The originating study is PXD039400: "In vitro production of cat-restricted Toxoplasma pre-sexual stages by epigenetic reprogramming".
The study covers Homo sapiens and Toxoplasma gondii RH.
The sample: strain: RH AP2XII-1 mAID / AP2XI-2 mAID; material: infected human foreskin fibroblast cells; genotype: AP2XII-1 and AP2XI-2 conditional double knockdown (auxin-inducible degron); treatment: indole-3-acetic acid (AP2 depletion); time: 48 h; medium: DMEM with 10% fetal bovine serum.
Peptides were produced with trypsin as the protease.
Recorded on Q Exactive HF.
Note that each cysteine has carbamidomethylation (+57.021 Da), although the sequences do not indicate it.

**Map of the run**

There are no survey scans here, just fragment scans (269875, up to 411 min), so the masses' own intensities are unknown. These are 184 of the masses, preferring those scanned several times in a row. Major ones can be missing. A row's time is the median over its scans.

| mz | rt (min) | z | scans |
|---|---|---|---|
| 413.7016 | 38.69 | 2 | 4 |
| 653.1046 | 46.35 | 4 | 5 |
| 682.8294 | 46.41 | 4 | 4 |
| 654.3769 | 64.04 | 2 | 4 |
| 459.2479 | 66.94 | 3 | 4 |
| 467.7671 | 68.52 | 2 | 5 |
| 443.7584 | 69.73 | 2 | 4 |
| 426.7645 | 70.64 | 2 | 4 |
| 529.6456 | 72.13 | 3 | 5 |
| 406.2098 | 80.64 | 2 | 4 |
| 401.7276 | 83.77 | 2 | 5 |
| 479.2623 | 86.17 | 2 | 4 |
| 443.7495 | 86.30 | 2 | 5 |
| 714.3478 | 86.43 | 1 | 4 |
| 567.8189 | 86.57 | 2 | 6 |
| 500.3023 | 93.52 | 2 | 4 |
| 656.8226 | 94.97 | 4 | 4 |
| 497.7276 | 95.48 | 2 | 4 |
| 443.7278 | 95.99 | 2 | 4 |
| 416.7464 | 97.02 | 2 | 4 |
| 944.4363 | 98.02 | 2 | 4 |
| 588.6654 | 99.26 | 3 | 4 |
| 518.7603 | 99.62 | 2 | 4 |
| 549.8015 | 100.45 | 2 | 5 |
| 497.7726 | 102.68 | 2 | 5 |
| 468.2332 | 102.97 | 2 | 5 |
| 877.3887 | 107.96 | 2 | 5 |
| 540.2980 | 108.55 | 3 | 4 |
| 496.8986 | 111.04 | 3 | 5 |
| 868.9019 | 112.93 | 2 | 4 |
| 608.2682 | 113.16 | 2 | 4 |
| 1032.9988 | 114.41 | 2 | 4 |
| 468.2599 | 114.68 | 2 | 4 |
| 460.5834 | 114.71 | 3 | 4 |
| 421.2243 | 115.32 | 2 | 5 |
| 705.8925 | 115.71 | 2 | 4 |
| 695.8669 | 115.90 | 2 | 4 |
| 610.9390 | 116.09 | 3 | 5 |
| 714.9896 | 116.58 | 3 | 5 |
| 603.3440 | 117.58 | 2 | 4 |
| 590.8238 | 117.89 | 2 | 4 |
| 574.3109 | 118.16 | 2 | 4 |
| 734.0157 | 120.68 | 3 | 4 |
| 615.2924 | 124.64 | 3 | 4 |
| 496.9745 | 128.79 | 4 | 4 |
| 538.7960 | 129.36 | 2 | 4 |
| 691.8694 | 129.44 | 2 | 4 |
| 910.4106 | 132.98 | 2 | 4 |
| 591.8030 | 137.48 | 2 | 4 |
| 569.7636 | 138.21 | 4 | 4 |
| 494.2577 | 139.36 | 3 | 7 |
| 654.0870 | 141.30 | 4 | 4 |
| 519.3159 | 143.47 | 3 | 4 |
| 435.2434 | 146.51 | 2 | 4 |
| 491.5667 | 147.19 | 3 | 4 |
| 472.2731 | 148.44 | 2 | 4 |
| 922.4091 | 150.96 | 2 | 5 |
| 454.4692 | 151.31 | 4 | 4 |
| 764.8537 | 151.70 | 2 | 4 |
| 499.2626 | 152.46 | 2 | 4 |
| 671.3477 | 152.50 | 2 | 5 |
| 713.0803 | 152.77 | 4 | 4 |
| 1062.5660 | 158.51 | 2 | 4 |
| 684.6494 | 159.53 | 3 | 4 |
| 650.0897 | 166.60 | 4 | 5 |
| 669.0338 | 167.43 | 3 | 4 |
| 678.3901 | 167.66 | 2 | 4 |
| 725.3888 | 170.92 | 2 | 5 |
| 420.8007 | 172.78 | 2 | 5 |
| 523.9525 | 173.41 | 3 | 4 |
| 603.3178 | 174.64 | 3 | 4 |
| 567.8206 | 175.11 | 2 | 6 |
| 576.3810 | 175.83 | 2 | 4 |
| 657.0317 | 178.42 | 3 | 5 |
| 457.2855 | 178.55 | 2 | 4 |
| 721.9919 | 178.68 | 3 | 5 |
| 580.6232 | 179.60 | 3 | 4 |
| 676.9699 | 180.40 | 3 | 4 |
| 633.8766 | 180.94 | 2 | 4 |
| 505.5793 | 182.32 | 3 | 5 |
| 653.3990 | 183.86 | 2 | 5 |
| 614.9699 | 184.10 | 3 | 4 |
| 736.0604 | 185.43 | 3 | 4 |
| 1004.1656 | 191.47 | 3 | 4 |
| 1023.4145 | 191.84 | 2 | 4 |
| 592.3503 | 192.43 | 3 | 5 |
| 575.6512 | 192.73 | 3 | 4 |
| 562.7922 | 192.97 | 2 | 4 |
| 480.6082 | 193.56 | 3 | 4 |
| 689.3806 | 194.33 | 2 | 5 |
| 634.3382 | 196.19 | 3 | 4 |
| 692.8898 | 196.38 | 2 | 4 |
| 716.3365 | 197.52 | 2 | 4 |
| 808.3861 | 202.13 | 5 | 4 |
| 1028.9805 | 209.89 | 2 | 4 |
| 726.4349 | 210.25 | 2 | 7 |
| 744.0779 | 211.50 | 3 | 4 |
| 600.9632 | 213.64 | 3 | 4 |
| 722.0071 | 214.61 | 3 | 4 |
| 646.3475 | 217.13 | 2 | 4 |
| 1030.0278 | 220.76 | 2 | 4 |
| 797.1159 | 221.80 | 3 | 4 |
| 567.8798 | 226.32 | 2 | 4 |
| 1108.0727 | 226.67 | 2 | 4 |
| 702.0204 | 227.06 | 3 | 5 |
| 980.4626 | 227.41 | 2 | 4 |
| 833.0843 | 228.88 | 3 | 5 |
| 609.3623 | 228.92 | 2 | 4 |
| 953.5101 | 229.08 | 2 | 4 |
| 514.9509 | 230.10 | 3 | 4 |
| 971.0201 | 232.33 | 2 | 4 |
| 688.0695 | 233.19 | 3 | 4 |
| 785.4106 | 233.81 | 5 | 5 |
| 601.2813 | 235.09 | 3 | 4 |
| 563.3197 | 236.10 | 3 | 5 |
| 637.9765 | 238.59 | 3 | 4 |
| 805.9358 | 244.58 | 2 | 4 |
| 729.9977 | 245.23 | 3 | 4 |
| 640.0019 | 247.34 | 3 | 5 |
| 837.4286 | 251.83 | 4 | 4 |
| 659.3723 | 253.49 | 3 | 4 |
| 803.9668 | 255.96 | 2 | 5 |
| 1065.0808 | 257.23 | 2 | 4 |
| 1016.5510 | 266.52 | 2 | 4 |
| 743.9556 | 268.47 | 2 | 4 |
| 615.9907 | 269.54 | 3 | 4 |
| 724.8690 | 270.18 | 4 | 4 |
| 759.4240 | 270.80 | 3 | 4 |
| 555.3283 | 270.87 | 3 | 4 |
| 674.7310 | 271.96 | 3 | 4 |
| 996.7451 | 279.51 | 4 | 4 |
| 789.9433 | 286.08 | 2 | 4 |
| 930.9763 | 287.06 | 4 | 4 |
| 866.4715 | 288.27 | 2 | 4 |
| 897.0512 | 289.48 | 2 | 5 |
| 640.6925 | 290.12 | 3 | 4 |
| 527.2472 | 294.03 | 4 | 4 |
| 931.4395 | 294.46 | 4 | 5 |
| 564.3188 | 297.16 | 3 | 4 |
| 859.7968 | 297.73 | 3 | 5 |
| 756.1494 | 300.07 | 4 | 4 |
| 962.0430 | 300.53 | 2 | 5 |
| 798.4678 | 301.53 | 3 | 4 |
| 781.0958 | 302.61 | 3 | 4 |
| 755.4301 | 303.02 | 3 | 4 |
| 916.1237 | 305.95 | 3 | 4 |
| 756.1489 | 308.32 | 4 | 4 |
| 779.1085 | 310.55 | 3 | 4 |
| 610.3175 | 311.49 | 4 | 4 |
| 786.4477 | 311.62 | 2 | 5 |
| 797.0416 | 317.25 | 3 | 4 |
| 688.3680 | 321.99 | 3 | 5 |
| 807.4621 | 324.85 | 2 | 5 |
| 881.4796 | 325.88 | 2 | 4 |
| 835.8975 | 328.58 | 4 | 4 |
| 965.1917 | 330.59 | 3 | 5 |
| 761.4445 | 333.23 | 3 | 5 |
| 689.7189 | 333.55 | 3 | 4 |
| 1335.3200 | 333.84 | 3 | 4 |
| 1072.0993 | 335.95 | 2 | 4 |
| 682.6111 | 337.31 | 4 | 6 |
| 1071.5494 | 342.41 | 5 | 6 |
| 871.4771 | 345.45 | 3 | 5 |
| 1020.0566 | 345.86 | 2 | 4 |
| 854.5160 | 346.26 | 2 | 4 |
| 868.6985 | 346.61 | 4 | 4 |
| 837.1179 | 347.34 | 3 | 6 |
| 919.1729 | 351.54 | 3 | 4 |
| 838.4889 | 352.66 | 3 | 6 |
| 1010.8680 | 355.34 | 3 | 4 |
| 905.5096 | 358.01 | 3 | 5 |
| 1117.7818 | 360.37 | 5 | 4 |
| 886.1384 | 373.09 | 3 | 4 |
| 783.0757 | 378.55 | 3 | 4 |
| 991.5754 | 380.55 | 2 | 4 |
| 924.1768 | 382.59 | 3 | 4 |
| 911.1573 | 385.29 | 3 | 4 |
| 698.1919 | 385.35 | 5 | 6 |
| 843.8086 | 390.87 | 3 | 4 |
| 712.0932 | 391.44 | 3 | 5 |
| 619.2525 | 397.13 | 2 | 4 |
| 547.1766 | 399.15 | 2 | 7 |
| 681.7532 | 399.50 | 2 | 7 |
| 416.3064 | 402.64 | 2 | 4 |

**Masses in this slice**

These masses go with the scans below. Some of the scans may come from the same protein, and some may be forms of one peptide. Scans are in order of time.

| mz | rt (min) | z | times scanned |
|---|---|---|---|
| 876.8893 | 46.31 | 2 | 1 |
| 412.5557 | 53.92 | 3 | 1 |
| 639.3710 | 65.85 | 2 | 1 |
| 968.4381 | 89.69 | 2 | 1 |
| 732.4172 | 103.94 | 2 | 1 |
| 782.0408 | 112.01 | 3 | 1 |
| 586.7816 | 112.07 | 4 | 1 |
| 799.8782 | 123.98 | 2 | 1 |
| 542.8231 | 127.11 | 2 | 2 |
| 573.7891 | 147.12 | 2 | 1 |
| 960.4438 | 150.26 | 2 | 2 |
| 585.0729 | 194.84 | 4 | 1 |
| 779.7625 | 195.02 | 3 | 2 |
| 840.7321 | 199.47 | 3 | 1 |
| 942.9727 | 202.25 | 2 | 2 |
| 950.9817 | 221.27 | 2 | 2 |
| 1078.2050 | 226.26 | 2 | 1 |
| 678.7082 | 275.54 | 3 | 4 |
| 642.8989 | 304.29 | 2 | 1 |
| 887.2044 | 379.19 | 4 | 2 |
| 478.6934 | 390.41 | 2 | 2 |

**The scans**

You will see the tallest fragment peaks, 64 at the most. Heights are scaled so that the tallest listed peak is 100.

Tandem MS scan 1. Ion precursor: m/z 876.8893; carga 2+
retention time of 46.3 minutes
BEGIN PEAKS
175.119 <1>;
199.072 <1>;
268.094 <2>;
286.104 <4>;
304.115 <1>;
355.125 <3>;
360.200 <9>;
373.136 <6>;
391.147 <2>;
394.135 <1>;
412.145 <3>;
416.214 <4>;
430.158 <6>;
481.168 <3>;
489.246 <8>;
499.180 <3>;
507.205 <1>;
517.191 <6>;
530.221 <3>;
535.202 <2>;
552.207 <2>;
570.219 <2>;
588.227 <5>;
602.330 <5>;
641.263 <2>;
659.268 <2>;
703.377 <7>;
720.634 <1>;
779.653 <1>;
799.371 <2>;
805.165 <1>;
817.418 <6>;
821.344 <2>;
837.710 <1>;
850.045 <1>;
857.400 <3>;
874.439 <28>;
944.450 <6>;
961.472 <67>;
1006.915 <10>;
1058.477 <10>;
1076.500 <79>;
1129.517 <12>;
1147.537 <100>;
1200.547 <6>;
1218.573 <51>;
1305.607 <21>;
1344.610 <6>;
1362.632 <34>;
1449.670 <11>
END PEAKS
Interpretation: [Acetyl]-SSSSGSAADSGNTLEGQR (prob. 0.99)
Protein: Heat shock protein 28 (BN1205_033900, B9PSE4, Toxoplasma gondii)
What each peak is: y(1) at 175.119 | b(2)-H2O at 199.072 | b(3)-H2O at 286.104 | b(3) at 304.115 | y(3) at 360.200 | b(4)-H2O at 373.136 | b(4) at 391.147 | b(5)-H2O at 430.158 | y(4) at 489.246 | a(6) at 507.205 | b(6)-H2O at 517.191 | b(6) at 535.202 | b(7)-H2O at 588.227 | y(5) at 602.330 | b(8)-H2O at 659.268 | y(6) at 703.377 | y(7) at 817.418 | y(8) at 874.439 | y(9)-NH3 at 944.450 | y(9) at 961.472 | y(10) at 1076.500 | y(11)-H2O at 1129.517 | y(11) at 1147.537 | y(12) at 1218.573 | y(13) at 1305.607 | y(14)-H2O at 1344.610 | y(14) at 1362.632 | y(15) at 1449.670

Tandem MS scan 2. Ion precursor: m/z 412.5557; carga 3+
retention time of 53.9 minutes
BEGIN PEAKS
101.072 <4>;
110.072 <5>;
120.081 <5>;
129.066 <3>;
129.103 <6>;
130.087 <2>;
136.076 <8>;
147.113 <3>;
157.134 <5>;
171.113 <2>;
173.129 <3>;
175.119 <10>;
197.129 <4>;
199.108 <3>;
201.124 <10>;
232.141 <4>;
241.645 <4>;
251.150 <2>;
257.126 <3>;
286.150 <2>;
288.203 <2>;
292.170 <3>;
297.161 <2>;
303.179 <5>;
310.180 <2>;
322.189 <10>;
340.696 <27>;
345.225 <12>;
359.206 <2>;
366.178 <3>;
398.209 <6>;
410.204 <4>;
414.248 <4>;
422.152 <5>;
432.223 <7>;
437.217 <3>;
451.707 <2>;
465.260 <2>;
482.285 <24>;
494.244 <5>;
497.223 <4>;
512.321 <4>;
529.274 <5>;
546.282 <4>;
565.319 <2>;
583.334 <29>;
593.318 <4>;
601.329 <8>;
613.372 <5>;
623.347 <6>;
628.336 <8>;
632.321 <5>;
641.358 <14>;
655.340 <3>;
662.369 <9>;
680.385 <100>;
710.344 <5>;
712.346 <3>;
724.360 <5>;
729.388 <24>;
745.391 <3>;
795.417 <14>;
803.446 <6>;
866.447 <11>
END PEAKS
Interpretation: GAQLADPTHLGR (prob. 0.99)
Protein: DNA-directed RNA polymerase II RPB3 (BN1205_036050, B6KGB1, Toxoplasma gondii)
What each peak is: a(2) at 101.072 | immonium H at 110.072 | b(2) at 129.066 | LG internal at 171.113 | y(1) at 175.119 | PT internal at 199.108 | y(2) at 232.141 | y(4)++ at 241.645 | HL internal at 251.150 | b(3) at 257.126 | y(5)++ at 292.170 | y(6)++ at 340.696 | y(3) at 345.225 | y(7)++ at 398.209 | b(9)-H2O++ at 437.217 | y(4)-NH3 at 465.260 | y(4) at 482.285 | y(5)-H2O at 565.319 | y(5) at 583.334 | y(6)-H2O at 662.369 | y(6) at 680.385 | y(7) at 795.417 | y(8) at 866.447

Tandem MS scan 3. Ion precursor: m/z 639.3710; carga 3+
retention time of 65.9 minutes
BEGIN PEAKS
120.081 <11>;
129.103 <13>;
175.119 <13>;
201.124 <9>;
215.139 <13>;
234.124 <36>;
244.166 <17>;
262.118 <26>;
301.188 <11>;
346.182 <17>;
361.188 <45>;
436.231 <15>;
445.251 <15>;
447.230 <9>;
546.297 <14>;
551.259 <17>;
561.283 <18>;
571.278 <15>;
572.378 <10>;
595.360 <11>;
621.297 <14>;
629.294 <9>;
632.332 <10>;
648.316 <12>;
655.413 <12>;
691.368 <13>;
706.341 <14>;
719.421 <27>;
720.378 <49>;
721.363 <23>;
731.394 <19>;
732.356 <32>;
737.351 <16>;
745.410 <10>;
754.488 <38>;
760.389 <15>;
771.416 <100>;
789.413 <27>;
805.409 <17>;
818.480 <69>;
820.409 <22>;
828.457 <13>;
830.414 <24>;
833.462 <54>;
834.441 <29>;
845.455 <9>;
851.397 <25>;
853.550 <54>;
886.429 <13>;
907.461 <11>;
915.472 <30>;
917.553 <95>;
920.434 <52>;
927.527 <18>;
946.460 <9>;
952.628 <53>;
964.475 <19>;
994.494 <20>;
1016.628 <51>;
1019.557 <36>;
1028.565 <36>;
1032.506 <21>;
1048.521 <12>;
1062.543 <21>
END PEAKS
Interpretation: unknown

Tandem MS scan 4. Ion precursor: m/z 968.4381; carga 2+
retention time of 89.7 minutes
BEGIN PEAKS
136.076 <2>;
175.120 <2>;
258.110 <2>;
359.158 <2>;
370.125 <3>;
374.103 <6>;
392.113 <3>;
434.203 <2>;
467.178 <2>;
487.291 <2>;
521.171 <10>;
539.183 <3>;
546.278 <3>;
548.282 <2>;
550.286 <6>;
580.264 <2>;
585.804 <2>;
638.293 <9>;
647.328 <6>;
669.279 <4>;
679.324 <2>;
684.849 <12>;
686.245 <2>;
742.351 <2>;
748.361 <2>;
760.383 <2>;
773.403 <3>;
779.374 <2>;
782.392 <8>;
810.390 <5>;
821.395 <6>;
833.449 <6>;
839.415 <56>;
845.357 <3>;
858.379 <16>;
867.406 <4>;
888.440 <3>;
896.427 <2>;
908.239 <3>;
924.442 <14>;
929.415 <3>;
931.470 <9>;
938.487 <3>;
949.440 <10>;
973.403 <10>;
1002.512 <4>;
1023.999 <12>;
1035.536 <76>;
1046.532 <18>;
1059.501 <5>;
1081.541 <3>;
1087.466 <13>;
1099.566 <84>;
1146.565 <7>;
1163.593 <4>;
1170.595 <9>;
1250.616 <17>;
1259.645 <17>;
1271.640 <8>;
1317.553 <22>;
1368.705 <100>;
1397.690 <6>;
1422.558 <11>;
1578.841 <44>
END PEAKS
Interpretation: [Acetyl]-M[Oxidation]DSFFSQPVPGHGSTQR (prob. 0.99)
Protein: DNA-directed RNA polymerase II RPB3 (BN1205_036050, B6KGB1, Toxoplasma gondii)
What each peak is: y(1) at 175.120 | b(3)-H2O at 374.103 | b(3) at 392.113 | b(4)-H2O at 521.171 | b(4) at 539.183 | y(5) at 548.282 | b(5) at 686.245 | y(7) at 742.351 | y(8)-H2O at 821.395 | y(8) at 839.415 | y(9) at 938.487 | y(10) at 1035.536 | y(11)-NH3 at 1146.565 | y(11) at 1163.593 | y(12) at 1250.616 | y(13) at 1397.690

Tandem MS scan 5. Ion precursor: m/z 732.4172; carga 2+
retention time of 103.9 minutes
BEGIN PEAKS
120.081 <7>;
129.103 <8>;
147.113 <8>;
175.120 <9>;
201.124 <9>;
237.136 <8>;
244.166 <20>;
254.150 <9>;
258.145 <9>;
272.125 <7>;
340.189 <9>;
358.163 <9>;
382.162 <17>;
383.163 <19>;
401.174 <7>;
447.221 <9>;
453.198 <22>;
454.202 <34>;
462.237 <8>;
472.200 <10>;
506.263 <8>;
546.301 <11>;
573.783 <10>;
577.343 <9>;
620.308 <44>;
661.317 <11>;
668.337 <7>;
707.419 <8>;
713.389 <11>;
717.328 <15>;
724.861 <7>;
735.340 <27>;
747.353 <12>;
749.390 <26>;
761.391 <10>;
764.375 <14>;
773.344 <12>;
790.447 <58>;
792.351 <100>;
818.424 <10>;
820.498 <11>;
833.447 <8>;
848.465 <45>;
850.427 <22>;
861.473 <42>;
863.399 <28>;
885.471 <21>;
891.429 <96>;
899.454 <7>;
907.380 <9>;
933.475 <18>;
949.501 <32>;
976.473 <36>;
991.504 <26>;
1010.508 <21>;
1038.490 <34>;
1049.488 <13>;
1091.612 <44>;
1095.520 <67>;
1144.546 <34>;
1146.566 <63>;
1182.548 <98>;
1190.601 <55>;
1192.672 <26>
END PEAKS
Interpretation: ASLTN[Deamidated]GVLQVHVPK (prob. 0.70)
Protein: Heat shock protein 28 (BN1205_033900, B9PSE4, Toxoplasma gondii), if the peptide is right
What each peak is: y(1)-H2O at 129.103 | y(1) at 147.113 | y(2) at 244.166 | b(3)-H2O at 254.150 | y(6) at 707.419 | b(9) at 885.471 | y(11) at 1192.672

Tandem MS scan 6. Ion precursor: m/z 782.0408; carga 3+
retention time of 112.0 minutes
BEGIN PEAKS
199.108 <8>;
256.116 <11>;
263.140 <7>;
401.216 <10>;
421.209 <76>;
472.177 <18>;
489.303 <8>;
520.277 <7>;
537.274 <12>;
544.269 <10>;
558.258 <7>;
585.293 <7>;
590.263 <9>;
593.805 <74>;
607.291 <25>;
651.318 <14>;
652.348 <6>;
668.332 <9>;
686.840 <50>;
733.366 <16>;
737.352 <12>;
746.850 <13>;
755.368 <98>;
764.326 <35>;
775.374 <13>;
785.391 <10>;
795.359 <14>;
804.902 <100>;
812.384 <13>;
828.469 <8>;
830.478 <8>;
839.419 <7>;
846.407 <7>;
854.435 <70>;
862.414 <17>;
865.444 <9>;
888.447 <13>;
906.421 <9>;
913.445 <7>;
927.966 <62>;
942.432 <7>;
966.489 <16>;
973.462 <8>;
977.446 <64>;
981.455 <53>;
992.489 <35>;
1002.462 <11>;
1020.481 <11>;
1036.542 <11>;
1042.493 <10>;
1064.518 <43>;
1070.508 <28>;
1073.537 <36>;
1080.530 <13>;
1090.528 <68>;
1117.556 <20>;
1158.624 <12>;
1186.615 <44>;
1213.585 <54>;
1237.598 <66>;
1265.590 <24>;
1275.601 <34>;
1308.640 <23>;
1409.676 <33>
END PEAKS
Interpretation: DTGSEFVVHADVPGMDRENLR (prob. 0.99)
Protein: Heat shock protein 28 (BN1205_033900, B9PSE4, Toxoplasma gondii)
What each peak is: y(9)++ at 544.269 | y(10)-NH3++ at 585.293 | y(10)++ at 593.805 | y(11)++ at 651.318 | y(12)++ at 686.840 | y(13)-NH3++ at 746.850 | y(13)++ at 755.368 | y(6)-NH3 at 785.391 | y(14)++ at 804.902 | y(15)++ at 854.435 | y(16)++ at 927.966 | y(8)-NH3 at 973.462 | y(17)++ at 992.489 | y(19)++ at 1064.518 | y(9)-NH3 at 1070.508 | y(10) at 1186.615

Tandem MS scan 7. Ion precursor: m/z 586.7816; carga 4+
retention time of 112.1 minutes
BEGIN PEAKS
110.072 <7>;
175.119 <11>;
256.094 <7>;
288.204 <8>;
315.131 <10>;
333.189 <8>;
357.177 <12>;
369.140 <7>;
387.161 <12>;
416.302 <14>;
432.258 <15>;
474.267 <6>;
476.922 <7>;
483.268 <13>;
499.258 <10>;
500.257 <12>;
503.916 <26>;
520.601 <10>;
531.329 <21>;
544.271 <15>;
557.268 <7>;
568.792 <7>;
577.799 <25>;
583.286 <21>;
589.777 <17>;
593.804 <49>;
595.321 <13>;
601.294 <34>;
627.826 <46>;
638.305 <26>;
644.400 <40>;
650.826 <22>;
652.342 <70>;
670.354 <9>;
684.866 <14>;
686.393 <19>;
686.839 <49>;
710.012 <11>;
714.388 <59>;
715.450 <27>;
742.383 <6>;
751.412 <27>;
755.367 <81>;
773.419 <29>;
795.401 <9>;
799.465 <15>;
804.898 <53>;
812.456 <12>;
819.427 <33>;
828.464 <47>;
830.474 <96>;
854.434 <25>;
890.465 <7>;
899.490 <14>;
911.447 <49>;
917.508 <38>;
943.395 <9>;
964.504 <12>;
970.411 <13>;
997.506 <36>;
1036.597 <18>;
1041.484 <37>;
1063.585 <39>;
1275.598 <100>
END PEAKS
Same neutral mass as scan 6, at another charge and at about the same time. Shared peaks include scan 6's y(9)++, y(10)++, y(12)++, y(13)++, y(14)++ and y(15)++.
Interpretation: DTGSEFVVHADVPGMDRENLR (prob. 0.90)
Protein: Heat shock protein 28 (BN1205_033900, B9PSE4, Toxoplasma gondii)
What each peak is: immonium H at 110.072 | y(1) at 175.119 | b(3)-H2O at 256.094 | y(2) at 288.204 | ENL internal at 357.177 | y(13)+++ at 503.916 | y(9)++ at 544.271 | y(10)++ at 593.804 | y(12)++ at 686.839 | y(19)+++ at 710.012 | y(13)++ at 755.367 | y(14)++ at 804.898 | y(15)++ at 854.434

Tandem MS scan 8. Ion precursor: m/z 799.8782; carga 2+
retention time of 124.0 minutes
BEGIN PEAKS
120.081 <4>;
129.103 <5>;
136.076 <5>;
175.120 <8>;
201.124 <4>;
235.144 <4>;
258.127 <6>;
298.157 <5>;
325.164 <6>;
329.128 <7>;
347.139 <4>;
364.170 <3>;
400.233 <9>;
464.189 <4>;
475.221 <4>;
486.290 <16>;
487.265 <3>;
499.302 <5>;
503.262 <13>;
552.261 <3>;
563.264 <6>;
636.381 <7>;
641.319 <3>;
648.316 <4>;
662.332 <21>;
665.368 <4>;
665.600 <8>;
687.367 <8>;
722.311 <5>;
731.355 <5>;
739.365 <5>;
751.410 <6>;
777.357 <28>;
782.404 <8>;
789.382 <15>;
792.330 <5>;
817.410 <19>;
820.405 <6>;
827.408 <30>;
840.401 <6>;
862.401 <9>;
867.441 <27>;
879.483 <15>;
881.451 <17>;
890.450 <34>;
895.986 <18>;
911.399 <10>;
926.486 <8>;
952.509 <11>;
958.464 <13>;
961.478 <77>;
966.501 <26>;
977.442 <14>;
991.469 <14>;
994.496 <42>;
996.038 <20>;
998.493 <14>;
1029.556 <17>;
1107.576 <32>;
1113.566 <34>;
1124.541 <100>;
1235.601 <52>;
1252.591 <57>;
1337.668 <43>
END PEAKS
Interpretation: CSVQYALDVVCER (prob. 0.90)
Protein: DNA-directed RNA polymerase II RPB3 (BN1205_036050, B6KGB1, Toxoplasma gondii)
What each peak is: immonium Y at 136.076 | y(1) at 175.120 | b(3)-H2O at 329.128 | b(3) at 347.139 | y(3) at 464.189 | y(4) at 563.264 | y(5) at 662.332 | y(6) at 777.357 | y(7) at 890.450 | y(8) at 961.478 | y(9) at 1124.541 | y(10) at 1252.591

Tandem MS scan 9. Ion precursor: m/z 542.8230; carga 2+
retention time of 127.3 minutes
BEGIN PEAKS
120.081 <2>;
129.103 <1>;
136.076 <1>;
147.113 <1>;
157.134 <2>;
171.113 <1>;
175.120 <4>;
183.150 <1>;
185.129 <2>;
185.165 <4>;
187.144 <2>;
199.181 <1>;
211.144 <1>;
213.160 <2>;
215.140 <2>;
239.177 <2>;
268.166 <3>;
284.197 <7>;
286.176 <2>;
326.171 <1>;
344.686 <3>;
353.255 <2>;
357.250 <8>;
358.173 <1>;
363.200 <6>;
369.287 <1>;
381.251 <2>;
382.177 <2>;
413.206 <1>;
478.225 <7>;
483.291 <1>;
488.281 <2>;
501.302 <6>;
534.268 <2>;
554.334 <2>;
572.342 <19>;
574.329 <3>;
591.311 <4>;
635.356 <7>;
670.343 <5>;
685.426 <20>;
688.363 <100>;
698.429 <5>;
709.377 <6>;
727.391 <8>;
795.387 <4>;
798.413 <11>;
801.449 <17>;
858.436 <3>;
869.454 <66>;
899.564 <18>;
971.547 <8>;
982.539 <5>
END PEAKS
Interpretation: LGLLPIDSTR (prob. 0.99)
Protein: DNA-directed RNA polymerase II RPB3 (BN1205_036050, B6KGB1, Toxoplasma gondii)
What each peak is: b(2) at 171.113 | y(1) at 175.120 | LP-CO internal at 183.150 | LP internal at 211.144 | b(3) at 284.197 | PID internal at 326.171 | y(6)++ at 344.686 | y(3) at 363.200 | GLLP internal at 381.251 | PIDS internal at 413.206 | y(4) at 478.225 | y(5) at 591.311 | y(6) at 688.363 | y(7) at 801.449 | y(9) at 971.547
Probably co-isolated: VIAYFLAER, charge 2, m/z 541.31; its peaks: b(2) at 213.160 | y(4) at 488.281 | y(5) at 635.356 | y(6) at 798.413 | y(7) at 869.454 | y(8) at 982.539

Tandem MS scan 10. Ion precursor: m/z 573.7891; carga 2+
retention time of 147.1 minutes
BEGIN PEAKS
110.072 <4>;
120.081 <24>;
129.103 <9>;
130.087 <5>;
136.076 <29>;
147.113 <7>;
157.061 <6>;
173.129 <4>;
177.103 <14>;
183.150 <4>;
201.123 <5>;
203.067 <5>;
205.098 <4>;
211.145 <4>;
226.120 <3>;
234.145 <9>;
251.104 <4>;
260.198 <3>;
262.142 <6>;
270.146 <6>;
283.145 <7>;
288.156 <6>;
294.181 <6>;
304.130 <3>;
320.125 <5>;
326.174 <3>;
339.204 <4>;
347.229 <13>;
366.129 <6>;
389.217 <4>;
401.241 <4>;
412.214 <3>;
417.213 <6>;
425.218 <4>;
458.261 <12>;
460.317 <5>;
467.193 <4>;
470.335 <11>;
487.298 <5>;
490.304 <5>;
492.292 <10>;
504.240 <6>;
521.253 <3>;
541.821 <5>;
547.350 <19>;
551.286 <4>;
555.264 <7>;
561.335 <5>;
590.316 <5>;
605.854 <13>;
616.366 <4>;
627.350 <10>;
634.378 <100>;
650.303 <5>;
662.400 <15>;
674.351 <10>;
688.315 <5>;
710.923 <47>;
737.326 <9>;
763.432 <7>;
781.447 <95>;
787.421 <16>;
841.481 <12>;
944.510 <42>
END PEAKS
Interpretation: SDYFSSLLSK (prob. 0.99)
Protein: DNA-directed RNA polymerase II RPB3 (BN1205_036050, B6KGB1, Toxoplasma gondii)
What each peak is: immonium F at 120.081 | y(1)-H2O at 129.103 | y(1)-NH3 at 130.087 | immonium Y at 136.076 | y(1) at 147.113 | SL-CO internal at 173.129 | SL internal at 201.123 | b(2) at 203.067 | y(2) at 234.145 | SSL-H2O internal at 270.146 | SSL internal at 288.156 | y(3) at 347.229 | b(3) at 366.129 | SSLL internal at 401.241 | y(4) at 460.317 | y(5) at 547.350 | y(6)-H2O at 616.366 | y(6) at 634.378 | y(7)-H2O at 763.432 | y(7) at 781.447 | y(8) at 944.510

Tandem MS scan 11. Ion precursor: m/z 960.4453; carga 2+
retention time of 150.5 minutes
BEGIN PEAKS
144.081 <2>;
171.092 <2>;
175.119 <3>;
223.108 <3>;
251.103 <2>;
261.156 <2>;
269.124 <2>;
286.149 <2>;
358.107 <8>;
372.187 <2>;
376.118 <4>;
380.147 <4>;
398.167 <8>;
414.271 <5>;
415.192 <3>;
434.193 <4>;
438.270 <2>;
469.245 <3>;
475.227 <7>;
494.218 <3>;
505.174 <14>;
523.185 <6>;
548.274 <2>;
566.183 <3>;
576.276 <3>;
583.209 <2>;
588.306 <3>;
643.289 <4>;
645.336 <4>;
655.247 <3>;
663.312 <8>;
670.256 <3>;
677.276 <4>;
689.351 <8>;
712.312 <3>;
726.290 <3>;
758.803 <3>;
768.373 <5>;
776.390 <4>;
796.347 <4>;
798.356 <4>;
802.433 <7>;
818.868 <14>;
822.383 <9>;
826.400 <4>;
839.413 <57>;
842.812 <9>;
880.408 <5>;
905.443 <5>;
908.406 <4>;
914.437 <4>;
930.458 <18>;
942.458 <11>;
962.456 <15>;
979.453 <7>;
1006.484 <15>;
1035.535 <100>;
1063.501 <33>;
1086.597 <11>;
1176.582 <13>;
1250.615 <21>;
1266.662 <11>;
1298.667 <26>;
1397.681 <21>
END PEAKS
Against scan 4, the neutral mass is about 15.99 Da lighter. Recurring here: that scan's y(1), y(5), y(8), y(10), y(12) and y(13). Shifted by that mass: that scan's b(3) to 376.118, b(4) to 523.185, b(5) to 670.256.
Interpretation: [Acetyl]-MDSFFSQPVPGHGSTQR (prob. 0.90)
Protein: DNA-directed RNA polymerase II RPB3 (BN1205_036050, B6KGB1, Toxoplasma gondii)
What each peak is: y(1) at 175.119 | y(2)-NH3 at 286.149 | b(3)-H2O at 358.107 | b(3) at 376.118 | b(4)-H2O at 505.174 | b(4) at 523.185 | y(5) at 548.274 | b(5) at 670.256 | y(8)-NH3 at 822.383 | y(8) at 839.413 | y(10) at 1035.535 | y(12) at 1250.615 | y(13) at 1397.681

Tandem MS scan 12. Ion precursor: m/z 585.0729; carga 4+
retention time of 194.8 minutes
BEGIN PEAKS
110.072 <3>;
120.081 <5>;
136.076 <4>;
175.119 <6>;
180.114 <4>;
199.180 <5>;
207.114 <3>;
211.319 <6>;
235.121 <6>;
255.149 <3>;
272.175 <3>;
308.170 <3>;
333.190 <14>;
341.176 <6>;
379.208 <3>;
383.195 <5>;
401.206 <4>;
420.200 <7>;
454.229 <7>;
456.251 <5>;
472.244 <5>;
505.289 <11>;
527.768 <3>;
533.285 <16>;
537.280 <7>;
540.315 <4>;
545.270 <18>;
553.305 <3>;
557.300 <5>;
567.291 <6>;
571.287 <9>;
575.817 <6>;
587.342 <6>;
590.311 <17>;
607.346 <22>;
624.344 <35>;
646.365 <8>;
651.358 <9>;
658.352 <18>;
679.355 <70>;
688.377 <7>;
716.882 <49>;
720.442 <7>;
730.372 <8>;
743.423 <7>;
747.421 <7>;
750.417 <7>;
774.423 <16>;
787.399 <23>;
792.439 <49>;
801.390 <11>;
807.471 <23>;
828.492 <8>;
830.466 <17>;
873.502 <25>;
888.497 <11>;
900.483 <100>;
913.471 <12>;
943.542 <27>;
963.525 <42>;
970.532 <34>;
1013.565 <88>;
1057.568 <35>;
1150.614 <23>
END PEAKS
Interpretation: GLHAGTAALLGGAPHILELPDGTR (prob. 0.99)
Protein: Actin like protein ALP2a (BN1205_076500, B6KB45, Toxoplasma gondii)
What each peak is: immonium H at 110.072 | y(1) at 175.119 | PH internal at 235.121 | b(3) at 308.170 | y(3) at 333.190 | b(4) at 379.208 | LPDG internal at 383.195 | b(6) at 537.280 | y(5) at 545.270 | y(10)++ at 575.817 | b(7)-H2O at 590.311 | y(11)++ at 624.344 | a(8) at 651.358 | y(6) at 658.352 | b(8) at 679.355 | y(13)++ at 688.377 | y(14)++ at 716.882 | b(9)-H2O at 774.423 | y(7) at 787.399 | b(9) at 792.439 | y(8) at 900.483 | y(9) at 1013.565 | y(10) at 1150.614
Probably co-isolated: ISYSLFTALR, charge 2, m/z 585.83; its peaks: y(6) at 720.442 | y(7) at 807.471 | y(8) at 970.532 | y(9) at 1057.568

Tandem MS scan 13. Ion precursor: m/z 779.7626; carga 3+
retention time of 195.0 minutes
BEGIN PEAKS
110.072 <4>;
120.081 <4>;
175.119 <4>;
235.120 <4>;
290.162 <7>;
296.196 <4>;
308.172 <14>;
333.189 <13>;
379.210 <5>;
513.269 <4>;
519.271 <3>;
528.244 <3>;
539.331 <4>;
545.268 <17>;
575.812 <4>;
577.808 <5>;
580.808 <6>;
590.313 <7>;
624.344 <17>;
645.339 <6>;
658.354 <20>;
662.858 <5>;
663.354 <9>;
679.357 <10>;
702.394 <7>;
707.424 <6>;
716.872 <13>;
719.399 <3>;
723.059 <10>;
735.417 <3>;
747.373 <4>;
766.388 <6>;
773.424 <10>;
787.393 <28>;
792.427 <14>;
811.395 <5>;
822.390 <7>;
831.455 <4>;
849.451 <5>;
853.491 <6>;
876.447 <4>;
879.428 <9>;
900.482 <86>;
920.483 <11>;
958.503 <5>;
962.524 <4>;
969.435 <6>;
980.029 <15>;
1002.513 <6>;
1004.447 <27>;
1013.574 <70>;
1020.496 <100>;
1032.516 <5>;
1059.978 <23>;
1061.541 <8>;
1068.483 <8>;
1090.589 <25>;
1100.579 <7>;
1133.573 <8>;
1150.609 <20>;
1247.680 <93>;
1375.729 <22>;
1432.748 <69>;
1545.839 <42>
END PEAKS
Same neutral mass as scan 12, in a different charge state and at about the same time. Recurring here: that scan's y(6), y(7), y(8), y(9), y(10), y(10)++, y(11)++ and y(14)++.
Interpretation: GLHAGTAALLGGAPHILELPDGTR (prob. 0.99)
Protein: Actin like protein ALP2a (BN1205_076500, B6KB45, Toxoplasma gondii)
What each peak is: immonium H at 110.072 | y(1) at 175.119 | PH internal at 235.120 | b(3)-H2O at 290.162 | b(3) at 308.172 | y(3) at 333.189 | b(4) at 379.210 | b(6)-H2O at 519.271 | y(5)-NH3 at 528.244 | y(5) at 545.268 | y(10)++ at 575.812 | b(7)-H2O at 590.313 | y(11)++ at 624.344 | y(6) at 658.354 | b(15)++ at 662.858 | b(8) at 679.357 | y(14)++ at 716.872 | b(16)++ at 719.399 | y(22)+++ at 723.059 | y(15)++ at 773.424 | y(7) at 787.393 | b(9) at 792.427 | b(18)-H2O++ at 831.455 | y(8) at 900.482 | b(11) at 962.524 | y(20)++ at 980.029 | y(9) at 1013.574 | b(13) at 1090.589 | y(10)-NH3 at 1133.573 | y(10) at 1150.609 | y(11) at 1247.680 | y(13) at 1375.729 | y(14) at 1432.748 | y(15) at 1545.839

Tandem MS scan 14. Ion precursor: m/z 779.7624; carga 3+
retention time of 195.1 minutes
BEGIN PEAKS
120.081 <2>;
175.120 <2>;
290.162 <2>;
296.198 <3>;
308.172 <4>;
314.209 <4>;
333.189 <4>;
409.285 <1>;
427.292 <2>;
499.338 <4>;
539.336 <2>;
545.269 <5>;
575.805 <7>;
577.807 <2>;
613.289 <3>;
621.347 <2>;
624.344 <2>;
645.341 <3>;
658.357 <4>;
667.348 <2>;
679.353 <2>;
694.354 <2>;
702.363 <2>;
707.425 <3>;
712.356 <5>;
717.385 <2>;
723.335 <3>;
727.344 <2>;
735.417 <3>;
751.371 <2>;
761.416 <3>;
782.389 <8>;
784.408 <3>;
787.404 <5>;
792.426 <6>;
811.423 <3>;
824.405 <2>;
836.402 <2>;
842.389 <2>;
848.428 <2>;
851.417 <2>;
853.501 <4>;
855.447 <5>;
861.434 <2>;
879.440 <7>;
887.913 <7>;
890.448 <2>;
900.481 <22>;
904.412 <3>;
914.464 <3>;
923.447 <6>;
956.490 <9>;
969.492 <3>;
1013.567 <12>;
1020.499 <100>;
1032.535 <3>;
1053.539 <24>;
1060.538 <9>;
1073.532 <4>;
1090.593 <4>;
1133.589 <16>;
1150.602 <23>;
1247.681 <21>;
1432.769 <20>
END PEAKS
Same precursor as scan 13 and at about the same time. The peaks in common include scan 13's y(5), y(6), y(7), y(8), y(9), y(11), y(11)++ and y(14).
Interpretation: GLHAGTAALLGGAPHILELPDGTR (prob. 0.99)
Protein: Actin like protein ALP2a (BN1205_076500, B6KB45, Toxoplasma gondii)
What each peak is: y(1) at 175.120 | b(3)-H2O at 290.162 | b(3) at 308.172 | y(3) at 333.189 | y(5) at 545.269 | y(11)++ at 624.344 | y(6) at 658.357 | b(8) at 679.353 | y(7) at 787.404 | y(8) at 900.481 | y(9) at 1013.567 | b(13) at 1090.593 | y(10)-NH3 at 1133.589 | y(11) at 1247.681 | y(14) at 1432.769

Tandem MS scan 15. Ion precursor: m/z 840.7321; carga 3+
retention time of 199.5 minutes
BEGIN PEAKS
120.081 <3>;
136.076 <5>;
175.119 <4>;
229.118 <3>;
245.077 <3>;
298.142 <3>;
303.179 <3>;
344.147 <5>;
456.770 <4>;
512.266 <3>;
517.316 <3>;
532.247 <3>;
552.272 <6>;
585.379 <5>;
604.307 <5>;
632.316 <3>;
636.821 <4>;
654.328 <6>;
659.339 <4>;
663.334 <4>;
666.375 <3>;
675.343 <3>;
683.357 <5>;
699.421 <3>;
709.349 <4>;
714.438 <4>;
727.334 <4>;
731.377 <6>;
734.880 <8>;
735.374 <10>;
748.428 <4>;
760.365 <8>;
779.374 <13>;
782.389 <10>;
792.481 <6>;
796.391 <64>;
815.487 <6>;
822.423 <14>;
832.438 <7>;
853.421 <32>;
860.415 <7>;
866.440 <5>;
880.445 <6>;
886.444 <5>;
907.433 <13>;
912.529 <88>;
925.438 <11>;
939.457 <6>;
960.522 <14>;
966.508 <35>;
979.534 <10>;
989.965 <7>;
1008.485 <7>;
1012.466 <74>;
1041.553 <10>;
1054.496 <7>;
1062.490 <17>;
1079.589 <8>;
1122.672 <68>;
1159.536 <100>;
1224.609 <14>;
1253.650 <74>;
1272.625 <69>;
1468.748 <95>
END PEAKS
Interpretation: EDVETLSDYPVLFSEPNLHCR (prob. 0.90)
Protein: Actin like protein ALP2a (BN1205_076500, B6KB45, Toxoplasma gondii)
What each peak is: immonium F at 120.081 | immonium Y at 136.076 | y(1) at 175.119 | VE internal at 229.118 | b(2) at 245.077 | b(3) at 344.147 | y(10)++ at 636.821 | y(12)++ at 734.880 | y(6)-NH3 at 779.374 | y(6) at 796.391 | y(7)-H2O at 907.433 | y(7) at 925.438 | y(8) at 1012.466 | y(9) at 1159.536 | y(10) at 1272.625 | y(12) at 1468.748
Probably co-isolated: LAQQYYLVYQEPIPTAQLVQR, charge 3, m/z 841.12; its peaks: y(2) at 303.179 | b(5) at 604.307 | y(8) at 912.529 | b(8) at 979.534 | y(10) at 1122.672

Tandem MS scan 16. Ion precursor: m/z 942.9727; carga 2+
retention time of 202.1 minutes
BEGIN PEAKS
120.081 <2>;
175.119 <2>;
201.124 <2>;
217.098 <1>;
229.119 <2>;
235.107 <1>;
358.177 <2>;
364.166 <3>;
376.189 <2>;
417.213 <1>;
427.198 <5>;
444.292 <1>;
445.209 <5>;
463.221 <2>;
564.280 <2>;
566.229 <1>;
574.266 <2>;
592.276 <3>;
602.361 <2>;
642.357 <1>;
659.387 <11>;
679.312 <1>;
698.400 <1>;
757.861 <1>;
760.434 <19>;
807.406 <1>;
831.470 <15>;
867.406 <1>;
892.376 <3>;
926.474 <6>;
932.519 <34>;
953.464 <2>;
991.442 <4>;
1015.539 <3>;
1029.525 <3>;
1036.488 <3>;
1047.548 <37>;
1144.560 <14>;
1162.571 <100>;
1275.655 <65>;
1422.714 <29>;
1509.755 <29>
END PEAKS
Interpretation: EVFSFIDDTATGGTGVLR (prob. 0.99)
Protein: DNA-directed RNA polymerase II RPB3 (BN1205_036050, B6KGB1, Toxoplasma gondii)
What each peak is: immonium F at 120.081 | y(1) at 175.119 | a(2) at 201.124 | FS-H2O internal at 217.098 | b(2) at 229.119 | FS internal at 235.107 | b(3)-H2O at 358.177 | b(3) at 376.189 | y(4) at 444.292 | b(4)-H2O at 445.209 | b(4) at 463.221 | b(5)-H2O at 592.276 | y(6) at 602.361 | y(7)-NH3 at 642.357 | y(7) at 659.387 | y(8) at 760.434 | y(9) at 831.470 | y(10) at 932.519 | y(11)-H2O at 1029.525 | y(11) at 1047.548 | y(12)-H2O at 1144.560 | y(12) at 1162.571 | y(13) at 1275.655 | y(14) at 1422.714 | y(15) at 1509.755

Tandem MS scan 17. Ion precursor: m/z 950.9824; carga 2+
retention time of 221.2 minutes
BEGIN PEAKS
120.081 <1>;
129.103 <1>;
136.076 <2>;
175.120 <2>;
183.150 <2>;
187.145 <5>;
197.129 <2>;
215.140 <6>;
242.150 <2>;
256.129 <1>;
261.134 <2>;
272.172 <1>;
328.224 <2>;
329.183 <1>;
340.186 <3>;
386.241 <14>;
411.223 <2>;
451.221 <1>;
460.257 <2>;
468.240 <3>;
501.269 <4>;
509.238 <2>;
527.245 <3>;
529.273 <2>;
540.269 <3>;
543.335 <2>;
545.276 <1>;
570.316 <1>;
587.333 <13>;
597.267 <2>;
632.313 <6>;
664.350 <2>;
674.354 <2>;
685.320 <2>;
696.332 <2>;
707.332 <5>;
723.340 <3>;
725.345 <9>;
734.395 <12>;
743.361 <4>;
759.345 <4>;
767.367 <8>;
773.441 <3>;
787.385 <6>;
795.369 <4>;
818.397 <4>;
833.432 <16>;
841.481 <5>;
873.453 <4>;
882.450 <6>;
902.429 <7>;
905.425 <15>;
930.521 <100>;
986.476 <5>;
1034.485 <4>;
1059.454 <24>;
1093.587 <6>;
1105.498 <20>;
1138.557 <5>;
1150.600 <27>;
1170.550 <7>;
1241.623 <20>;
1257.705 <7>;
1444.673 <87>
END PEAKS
Interpretation: TILQPLEAESWMDPAAK selected as M+1 (prob. 0.98)
Protein: Actin like protein ALP2a (BN1205_076500, B6KB45, Toxoplasma gondii)
What each peak is: y(1)-H2O at 129.103 | a(2) at 187.145 | b(2)-H2O at 197.129 | b(2) at 215.140 | b(3) at 328.224 | PLE internal at 340.186 | y(4) at 386.241 | PLEA internal at 411.223 | y(5) at 501.269 | PLEAE internal at 540.269 | y(6) at 632.313 | y(7) at 818.397 | y(8) at 905.425 | y(10) at 1105.498 | y(13) at 1444.673

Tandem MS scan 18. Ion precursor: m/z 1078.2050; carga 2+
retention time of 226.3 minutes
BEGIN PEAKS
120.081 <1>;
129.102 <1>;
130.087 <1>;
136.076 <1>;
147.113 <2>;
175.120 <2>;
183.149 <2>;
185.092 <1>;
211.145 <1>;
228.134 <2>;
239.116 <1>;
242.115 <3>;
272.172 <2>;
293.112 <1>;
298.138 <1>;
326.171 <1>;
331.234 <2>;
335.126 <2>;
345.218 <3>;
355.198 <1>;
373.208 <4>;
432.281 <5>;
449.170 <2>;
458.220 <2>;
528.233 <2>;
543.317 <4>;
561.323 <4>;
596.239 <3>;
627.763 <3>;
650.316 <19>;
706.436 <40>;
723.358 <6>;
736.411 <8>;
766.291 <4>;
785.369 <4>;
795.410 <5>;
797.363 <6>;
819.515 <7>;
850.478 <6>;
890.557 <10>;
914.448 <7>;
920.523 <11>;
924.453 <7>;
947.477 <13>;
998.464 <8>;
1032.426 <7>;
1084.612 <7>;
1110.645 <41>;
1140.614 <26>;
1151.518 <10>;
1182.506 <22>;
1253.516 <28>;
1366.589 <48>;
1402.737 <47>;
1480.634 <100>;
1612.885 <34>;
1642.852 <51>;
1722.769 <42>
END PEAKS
Interpretation: no peptide assigned

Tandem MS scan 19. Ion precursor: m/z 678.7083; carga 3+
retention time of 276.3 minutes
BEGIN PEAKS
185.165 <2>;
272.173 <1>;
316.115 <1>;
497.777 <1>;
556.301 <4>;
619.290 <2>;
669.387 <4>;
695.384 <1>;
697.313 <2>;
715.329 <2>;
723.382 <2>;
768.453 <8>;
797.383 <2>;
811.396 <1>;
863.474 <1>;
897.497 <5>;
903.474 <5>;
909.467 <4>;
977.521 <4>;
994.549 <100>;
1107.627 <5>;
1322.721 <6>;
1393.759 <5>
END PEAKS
Interpretation: LVGEELANTIPEVLFHPR (prob. 0.99)
Protein: Actin like protein ALP2a (BN1205_076500, B6KB45, Toxoplasma gondii)
What each peak is: a(2) at 185.165 | y(2) at 272.173 | GEE internal at 316.115 | y(8)++ at 497.777 | y(4) at 556.301 | y(5) at 669.387 | PEVLFH internal at 723.382 | y(6) at 768.453 | y(7) at 897.497 | b(9)-H2O at 909.467 | y(8)-NH3 at 977.521 | y(8) at 994.549 | y(9) at 1107.627 | y(11) at 1322.721 | y(12) at 1393.759

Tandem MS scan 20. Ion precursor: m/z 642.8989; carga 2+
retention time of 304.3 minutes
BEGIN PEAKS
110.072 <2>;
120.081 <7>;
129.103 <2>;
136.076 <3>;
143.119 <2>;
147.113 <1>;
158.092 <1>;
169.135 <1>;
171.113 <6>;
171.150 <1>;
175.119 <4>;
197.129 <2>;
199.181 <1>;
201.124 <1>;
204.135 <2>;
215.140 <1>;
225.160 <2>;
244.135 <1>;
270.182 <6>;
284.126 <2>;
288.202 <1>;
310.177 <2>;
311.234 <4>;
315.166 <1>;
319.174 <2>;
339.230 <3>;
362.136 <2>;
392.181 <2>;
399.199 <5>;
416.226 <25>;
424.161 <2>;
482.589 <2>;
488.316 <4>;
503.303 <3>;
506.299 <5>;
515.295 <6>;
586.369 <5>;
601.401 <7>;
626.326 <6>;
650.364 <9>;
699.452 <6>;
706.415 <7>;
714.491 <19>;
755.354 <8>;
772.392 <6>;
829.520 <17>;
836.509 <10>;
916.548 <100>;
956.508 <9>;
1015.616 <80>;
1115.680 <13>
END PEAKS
Interpretation: VAVVSDLLSIIR (prob. 0.99)
Protein: ATPase, AAA family protein (TGVEG_252250, V4YPN9, Toxoplasma gondii)
What each peak is: a(2) at 143.119 | y(1)-NH3 at 158.092 | b(2) at 171.113 | y(1) at 175.119 | LS internal at 201.124 | b(3) at 270.182 | y(2) at 288.202 | y(4) at 488.316 | y(5) at 601.401 | y(6) at 714.491 | y(7) at 829.520 | y(8) at 916.548 | y(9) at 1015.616

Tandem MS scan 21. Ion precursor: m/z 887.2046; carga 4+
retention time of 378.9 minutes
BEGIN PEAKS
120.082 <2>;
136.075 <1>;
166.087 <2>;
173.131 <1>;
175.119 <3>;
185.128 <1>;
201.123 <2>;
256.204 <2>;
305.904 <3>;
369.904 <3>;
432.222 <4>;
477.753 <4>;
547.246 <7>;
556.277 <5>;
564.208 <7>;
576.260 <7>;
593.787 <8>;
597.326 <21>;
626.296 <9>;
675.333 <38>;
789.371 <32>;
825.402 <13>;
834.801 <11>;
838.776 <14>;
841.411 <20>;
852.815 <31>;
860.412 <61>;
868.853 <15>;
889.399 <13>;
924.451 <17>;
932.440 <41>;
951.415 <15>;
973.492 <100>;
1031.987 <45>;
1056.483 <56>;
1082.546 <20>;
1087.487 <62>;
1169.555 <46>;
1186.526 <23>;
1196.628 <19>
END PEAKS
Interpretation: VM[Oxidation]ISEVPSLAIDLVTVYENTSVLHDEYISHR (prob. 0.60)
Protein: DNA-directed RNA polymerase II RPB3 (BN1205_036050, B6KGB1, Toxoplasma gondii), if the peptide is right
What each peak is: immonium Y at 136.075 | y(1) at 175.119 | b(5) at 576.260 | y(10)-NH3++ at 626.296 | b(6) at 675.333 | b(8)-H2O at 841.411 | y(17)++ at 1031.987 | y(8) at 1056.483 | y(9) at 1169.555

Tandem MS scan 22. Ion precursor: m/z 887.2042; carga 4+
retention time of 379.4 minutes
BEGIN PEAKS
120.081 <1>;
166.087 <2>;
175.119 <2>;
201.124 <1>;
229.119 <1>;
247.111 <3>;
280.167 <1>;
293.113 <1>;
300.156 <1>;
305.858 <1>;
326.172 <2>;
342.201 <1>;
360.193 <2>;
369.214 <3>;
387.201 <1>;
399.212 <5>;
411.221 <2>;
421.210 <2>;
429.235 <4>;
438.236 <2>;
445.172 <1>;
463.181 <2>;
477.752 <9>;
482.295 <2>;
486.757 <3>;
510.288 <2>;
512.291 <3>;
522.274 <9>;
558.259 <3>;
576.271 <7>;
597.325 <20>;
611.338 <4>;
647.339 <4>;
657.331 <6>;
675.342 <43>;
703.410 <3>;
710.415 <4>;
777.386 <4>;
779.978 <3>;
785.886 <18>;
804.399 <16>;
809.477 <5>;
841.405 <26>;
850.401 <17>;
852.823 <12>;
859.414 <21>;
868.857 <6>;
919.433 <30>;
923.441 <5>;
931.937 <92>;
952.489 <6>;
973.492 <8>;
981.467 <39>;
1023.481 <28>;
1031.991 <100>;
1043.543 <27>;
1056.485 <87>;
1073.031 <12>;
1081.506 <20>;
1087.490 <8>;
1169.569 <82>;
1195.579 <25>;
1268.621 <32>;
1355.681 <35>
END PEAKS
Interpretation: VM[Oxidation]ISEVPSLAIDLVTVYENTSVLHDEYISHR (prob. 0.99)
Protein: DNA-directed RNA polymerase II RPB3 (BN1205_036050, B6KGB1, Toxoplasma gondii)
What each peak is: y(1) at 175.119 | IS internal at 201.124 | EV internal at 229.119 | b(2) at 247.111 | YE internal at 293.113 | AID internal at 300.156 | EVP internal at 326.172 | IDL internal at 342.201 | b(3) at 360.193 | PSLA internal at 369.214 | y(3) at 399.212 | ISEV internal at 429.235 | PSLAI internal at 482.295 | y(4) at 512.291 | b(5)-H2O at 558.259 | b(5) at 576.271 | PSLAID internal at 597.325 | b(6)-CH4SO at 611.338 | a(6) at 647.339 | b(6)-H2O at 657.331 | b(6) at 675.342 | y(13)-NH3++ at 777.386 | y(13)++ at 785.886 | y(6) at 804.399 | b(8)-H2O at 841.405 | y(14)++ at 850.401 | b(8) at 859.414 | y(7) at 919.433 | y(15)-NH3++ at 923.441 | y(15)++ at 931.937 | y(16)++ at 981.467 | y(17)-NH3++ at 1023.481 | y(17)++ at 1031.991 | b(10) at 1043.543 | y(8) at 1056.485 | y(18)-NH3++ at 1073.031 | y(9) at 1169.569 | y(20)++ at 1195.579 | y(10) at 1268.621 | y(11) at 1355.681

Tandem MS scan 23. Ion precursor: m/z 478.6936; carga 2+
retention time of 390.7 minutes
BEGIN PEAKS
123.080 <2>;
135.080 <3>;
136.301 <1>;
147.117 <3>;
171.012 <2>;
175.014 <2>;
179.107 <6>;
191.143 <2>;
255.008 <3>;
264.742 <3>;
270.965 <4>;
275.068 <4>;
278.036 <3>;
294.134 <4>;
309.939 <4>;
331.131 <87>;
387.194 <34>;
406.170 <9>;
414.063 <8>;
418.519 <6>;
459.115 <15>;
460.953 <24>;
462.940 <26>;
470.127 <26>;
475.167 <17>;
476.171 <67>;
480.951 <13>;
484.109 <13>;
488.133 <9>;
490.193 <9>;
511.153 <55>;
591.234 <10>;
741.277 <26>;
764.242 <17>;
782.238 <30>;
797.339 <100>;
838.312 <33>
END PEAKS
Interpretation: not identified

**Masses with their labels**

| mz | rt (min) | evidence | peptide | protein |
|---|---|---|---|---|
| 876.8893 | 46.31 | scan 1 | [Acetyl]-SSSSGSAADSGNTLEGQR | Heat shock protein 28 (B9PSE4) |
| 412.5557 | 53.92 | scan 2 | GAQLADPTHLGR | DNA-directed RNA polymerase II RPB3 (B6KGB1) |
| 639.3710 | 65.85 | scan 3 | unlabelled | - |
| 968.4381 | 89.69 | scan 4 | [Acetyl]-M[Oxidation]DSFFSQPVPGHGSTQR | DNA-directed RNA polymerase II RPB3 (B6KGB1) |
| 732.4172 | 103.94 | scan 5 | ASLTN[Deamidated]GVLQVHVPK (uncertain) | Heat shock protein 28 (B9PSE4), if the peptide is right |
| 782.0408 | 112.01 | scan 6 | DTGSEFVVHADVPGMDRENLR | Heat shock protein 28 (B9PSE4) |
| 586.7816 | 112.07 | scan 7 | DTGSEFVVHADVPGMDRENLR | Heat shock protein 28 (B9PSE4) |
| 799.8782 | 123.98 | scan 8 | CSVQYALDVVCER | DNA-directed RNA polymerase II RPB3 (B6KGB1) |
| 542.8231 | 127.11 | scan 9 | LGLLPIDSTR | DNA-directed RNA polymerase II RPB3 (B6KGB1) |
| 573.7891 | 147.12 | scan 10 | SDYFSSLLSK | DNA-directed RNA polymerase II RPB3 (B6KGB1) |
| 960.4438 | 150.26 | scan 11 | [Acetyl]-MDSFFSQPVPGHGSTQR | DNA-directed RNA polymerase II RPB3 (B6KGB1) |
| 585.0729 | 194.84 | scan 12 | GLHAGTAALLGGAPHILELPDGTR | Actin like protein ALP2a (B6KB45) |
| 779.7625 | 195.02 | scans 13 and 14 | GLHAGTAALLGGAPHILELPDGTR | Actin like protein ALP2a (B6KB45) |
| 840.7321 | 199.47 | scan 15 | EDVETLSDYPVLFSEPNLHCR | Actin like protein ALP2a (B6KB45) |
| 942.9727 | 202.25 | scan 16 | EVFSFIDDTATGGTGVLR | DNA-directed RNA polymerase II RPB3 (B6KGB1) |
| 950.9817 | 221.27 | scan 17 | TILQPLEAESWMDPAAK selected as M+1 | Actin like protein ALP2a (B6KB45) |
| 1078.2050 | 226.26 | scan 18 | unlabelled | - |
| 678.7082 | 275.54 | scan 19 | LVGEELANTIPEVLFHPR | Actin like protein ALP2a (B6KB45) |
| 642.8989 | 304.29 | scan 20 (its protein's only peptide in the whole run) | VAVVSDLLSIIR | ATPase, AAA family protein (V4YPN9) (rests on one peptide) |
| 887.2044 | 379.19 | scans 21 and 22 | VM[Oxidation]ISEVPSLAIDLVTVYENTSVLHDEYISHR | DNA-directed RNA polymerase II RPB3 (B6KGB1) |
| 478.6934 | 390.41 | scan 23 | unlabelled | - |

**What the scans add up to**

- Scans 1, 6 and 7: 2 peptides of Heat shock protein 28 (BN1205_033900, B9PSE4, Toxoplasma gondii). These scans cover residues 2-19 and 176-196 of its 276 residues. Scan 5 may belong here too.
- Scans 2, 4, 8, 9, 10, 11, 16 and 22: 7 peptides of DNA-directed RNA polymerase II RPB3 (BN1205_036050, B6KGB1, Toxoplasma gondii). These scans cover residues 1-17, 54-65, 92-101, 181-221, 240-252 and 367-384 of its 484 residues. Scan 21 may belong here too.
- Scans 12, 13, 14, 15, 17 and 19: 4 peptides of Actin like protein ALP2a (BN1205_076500, B6KB45, Toxoplasma gondii). These scans cover residues 133-153 and 399-457 of its 568 residues.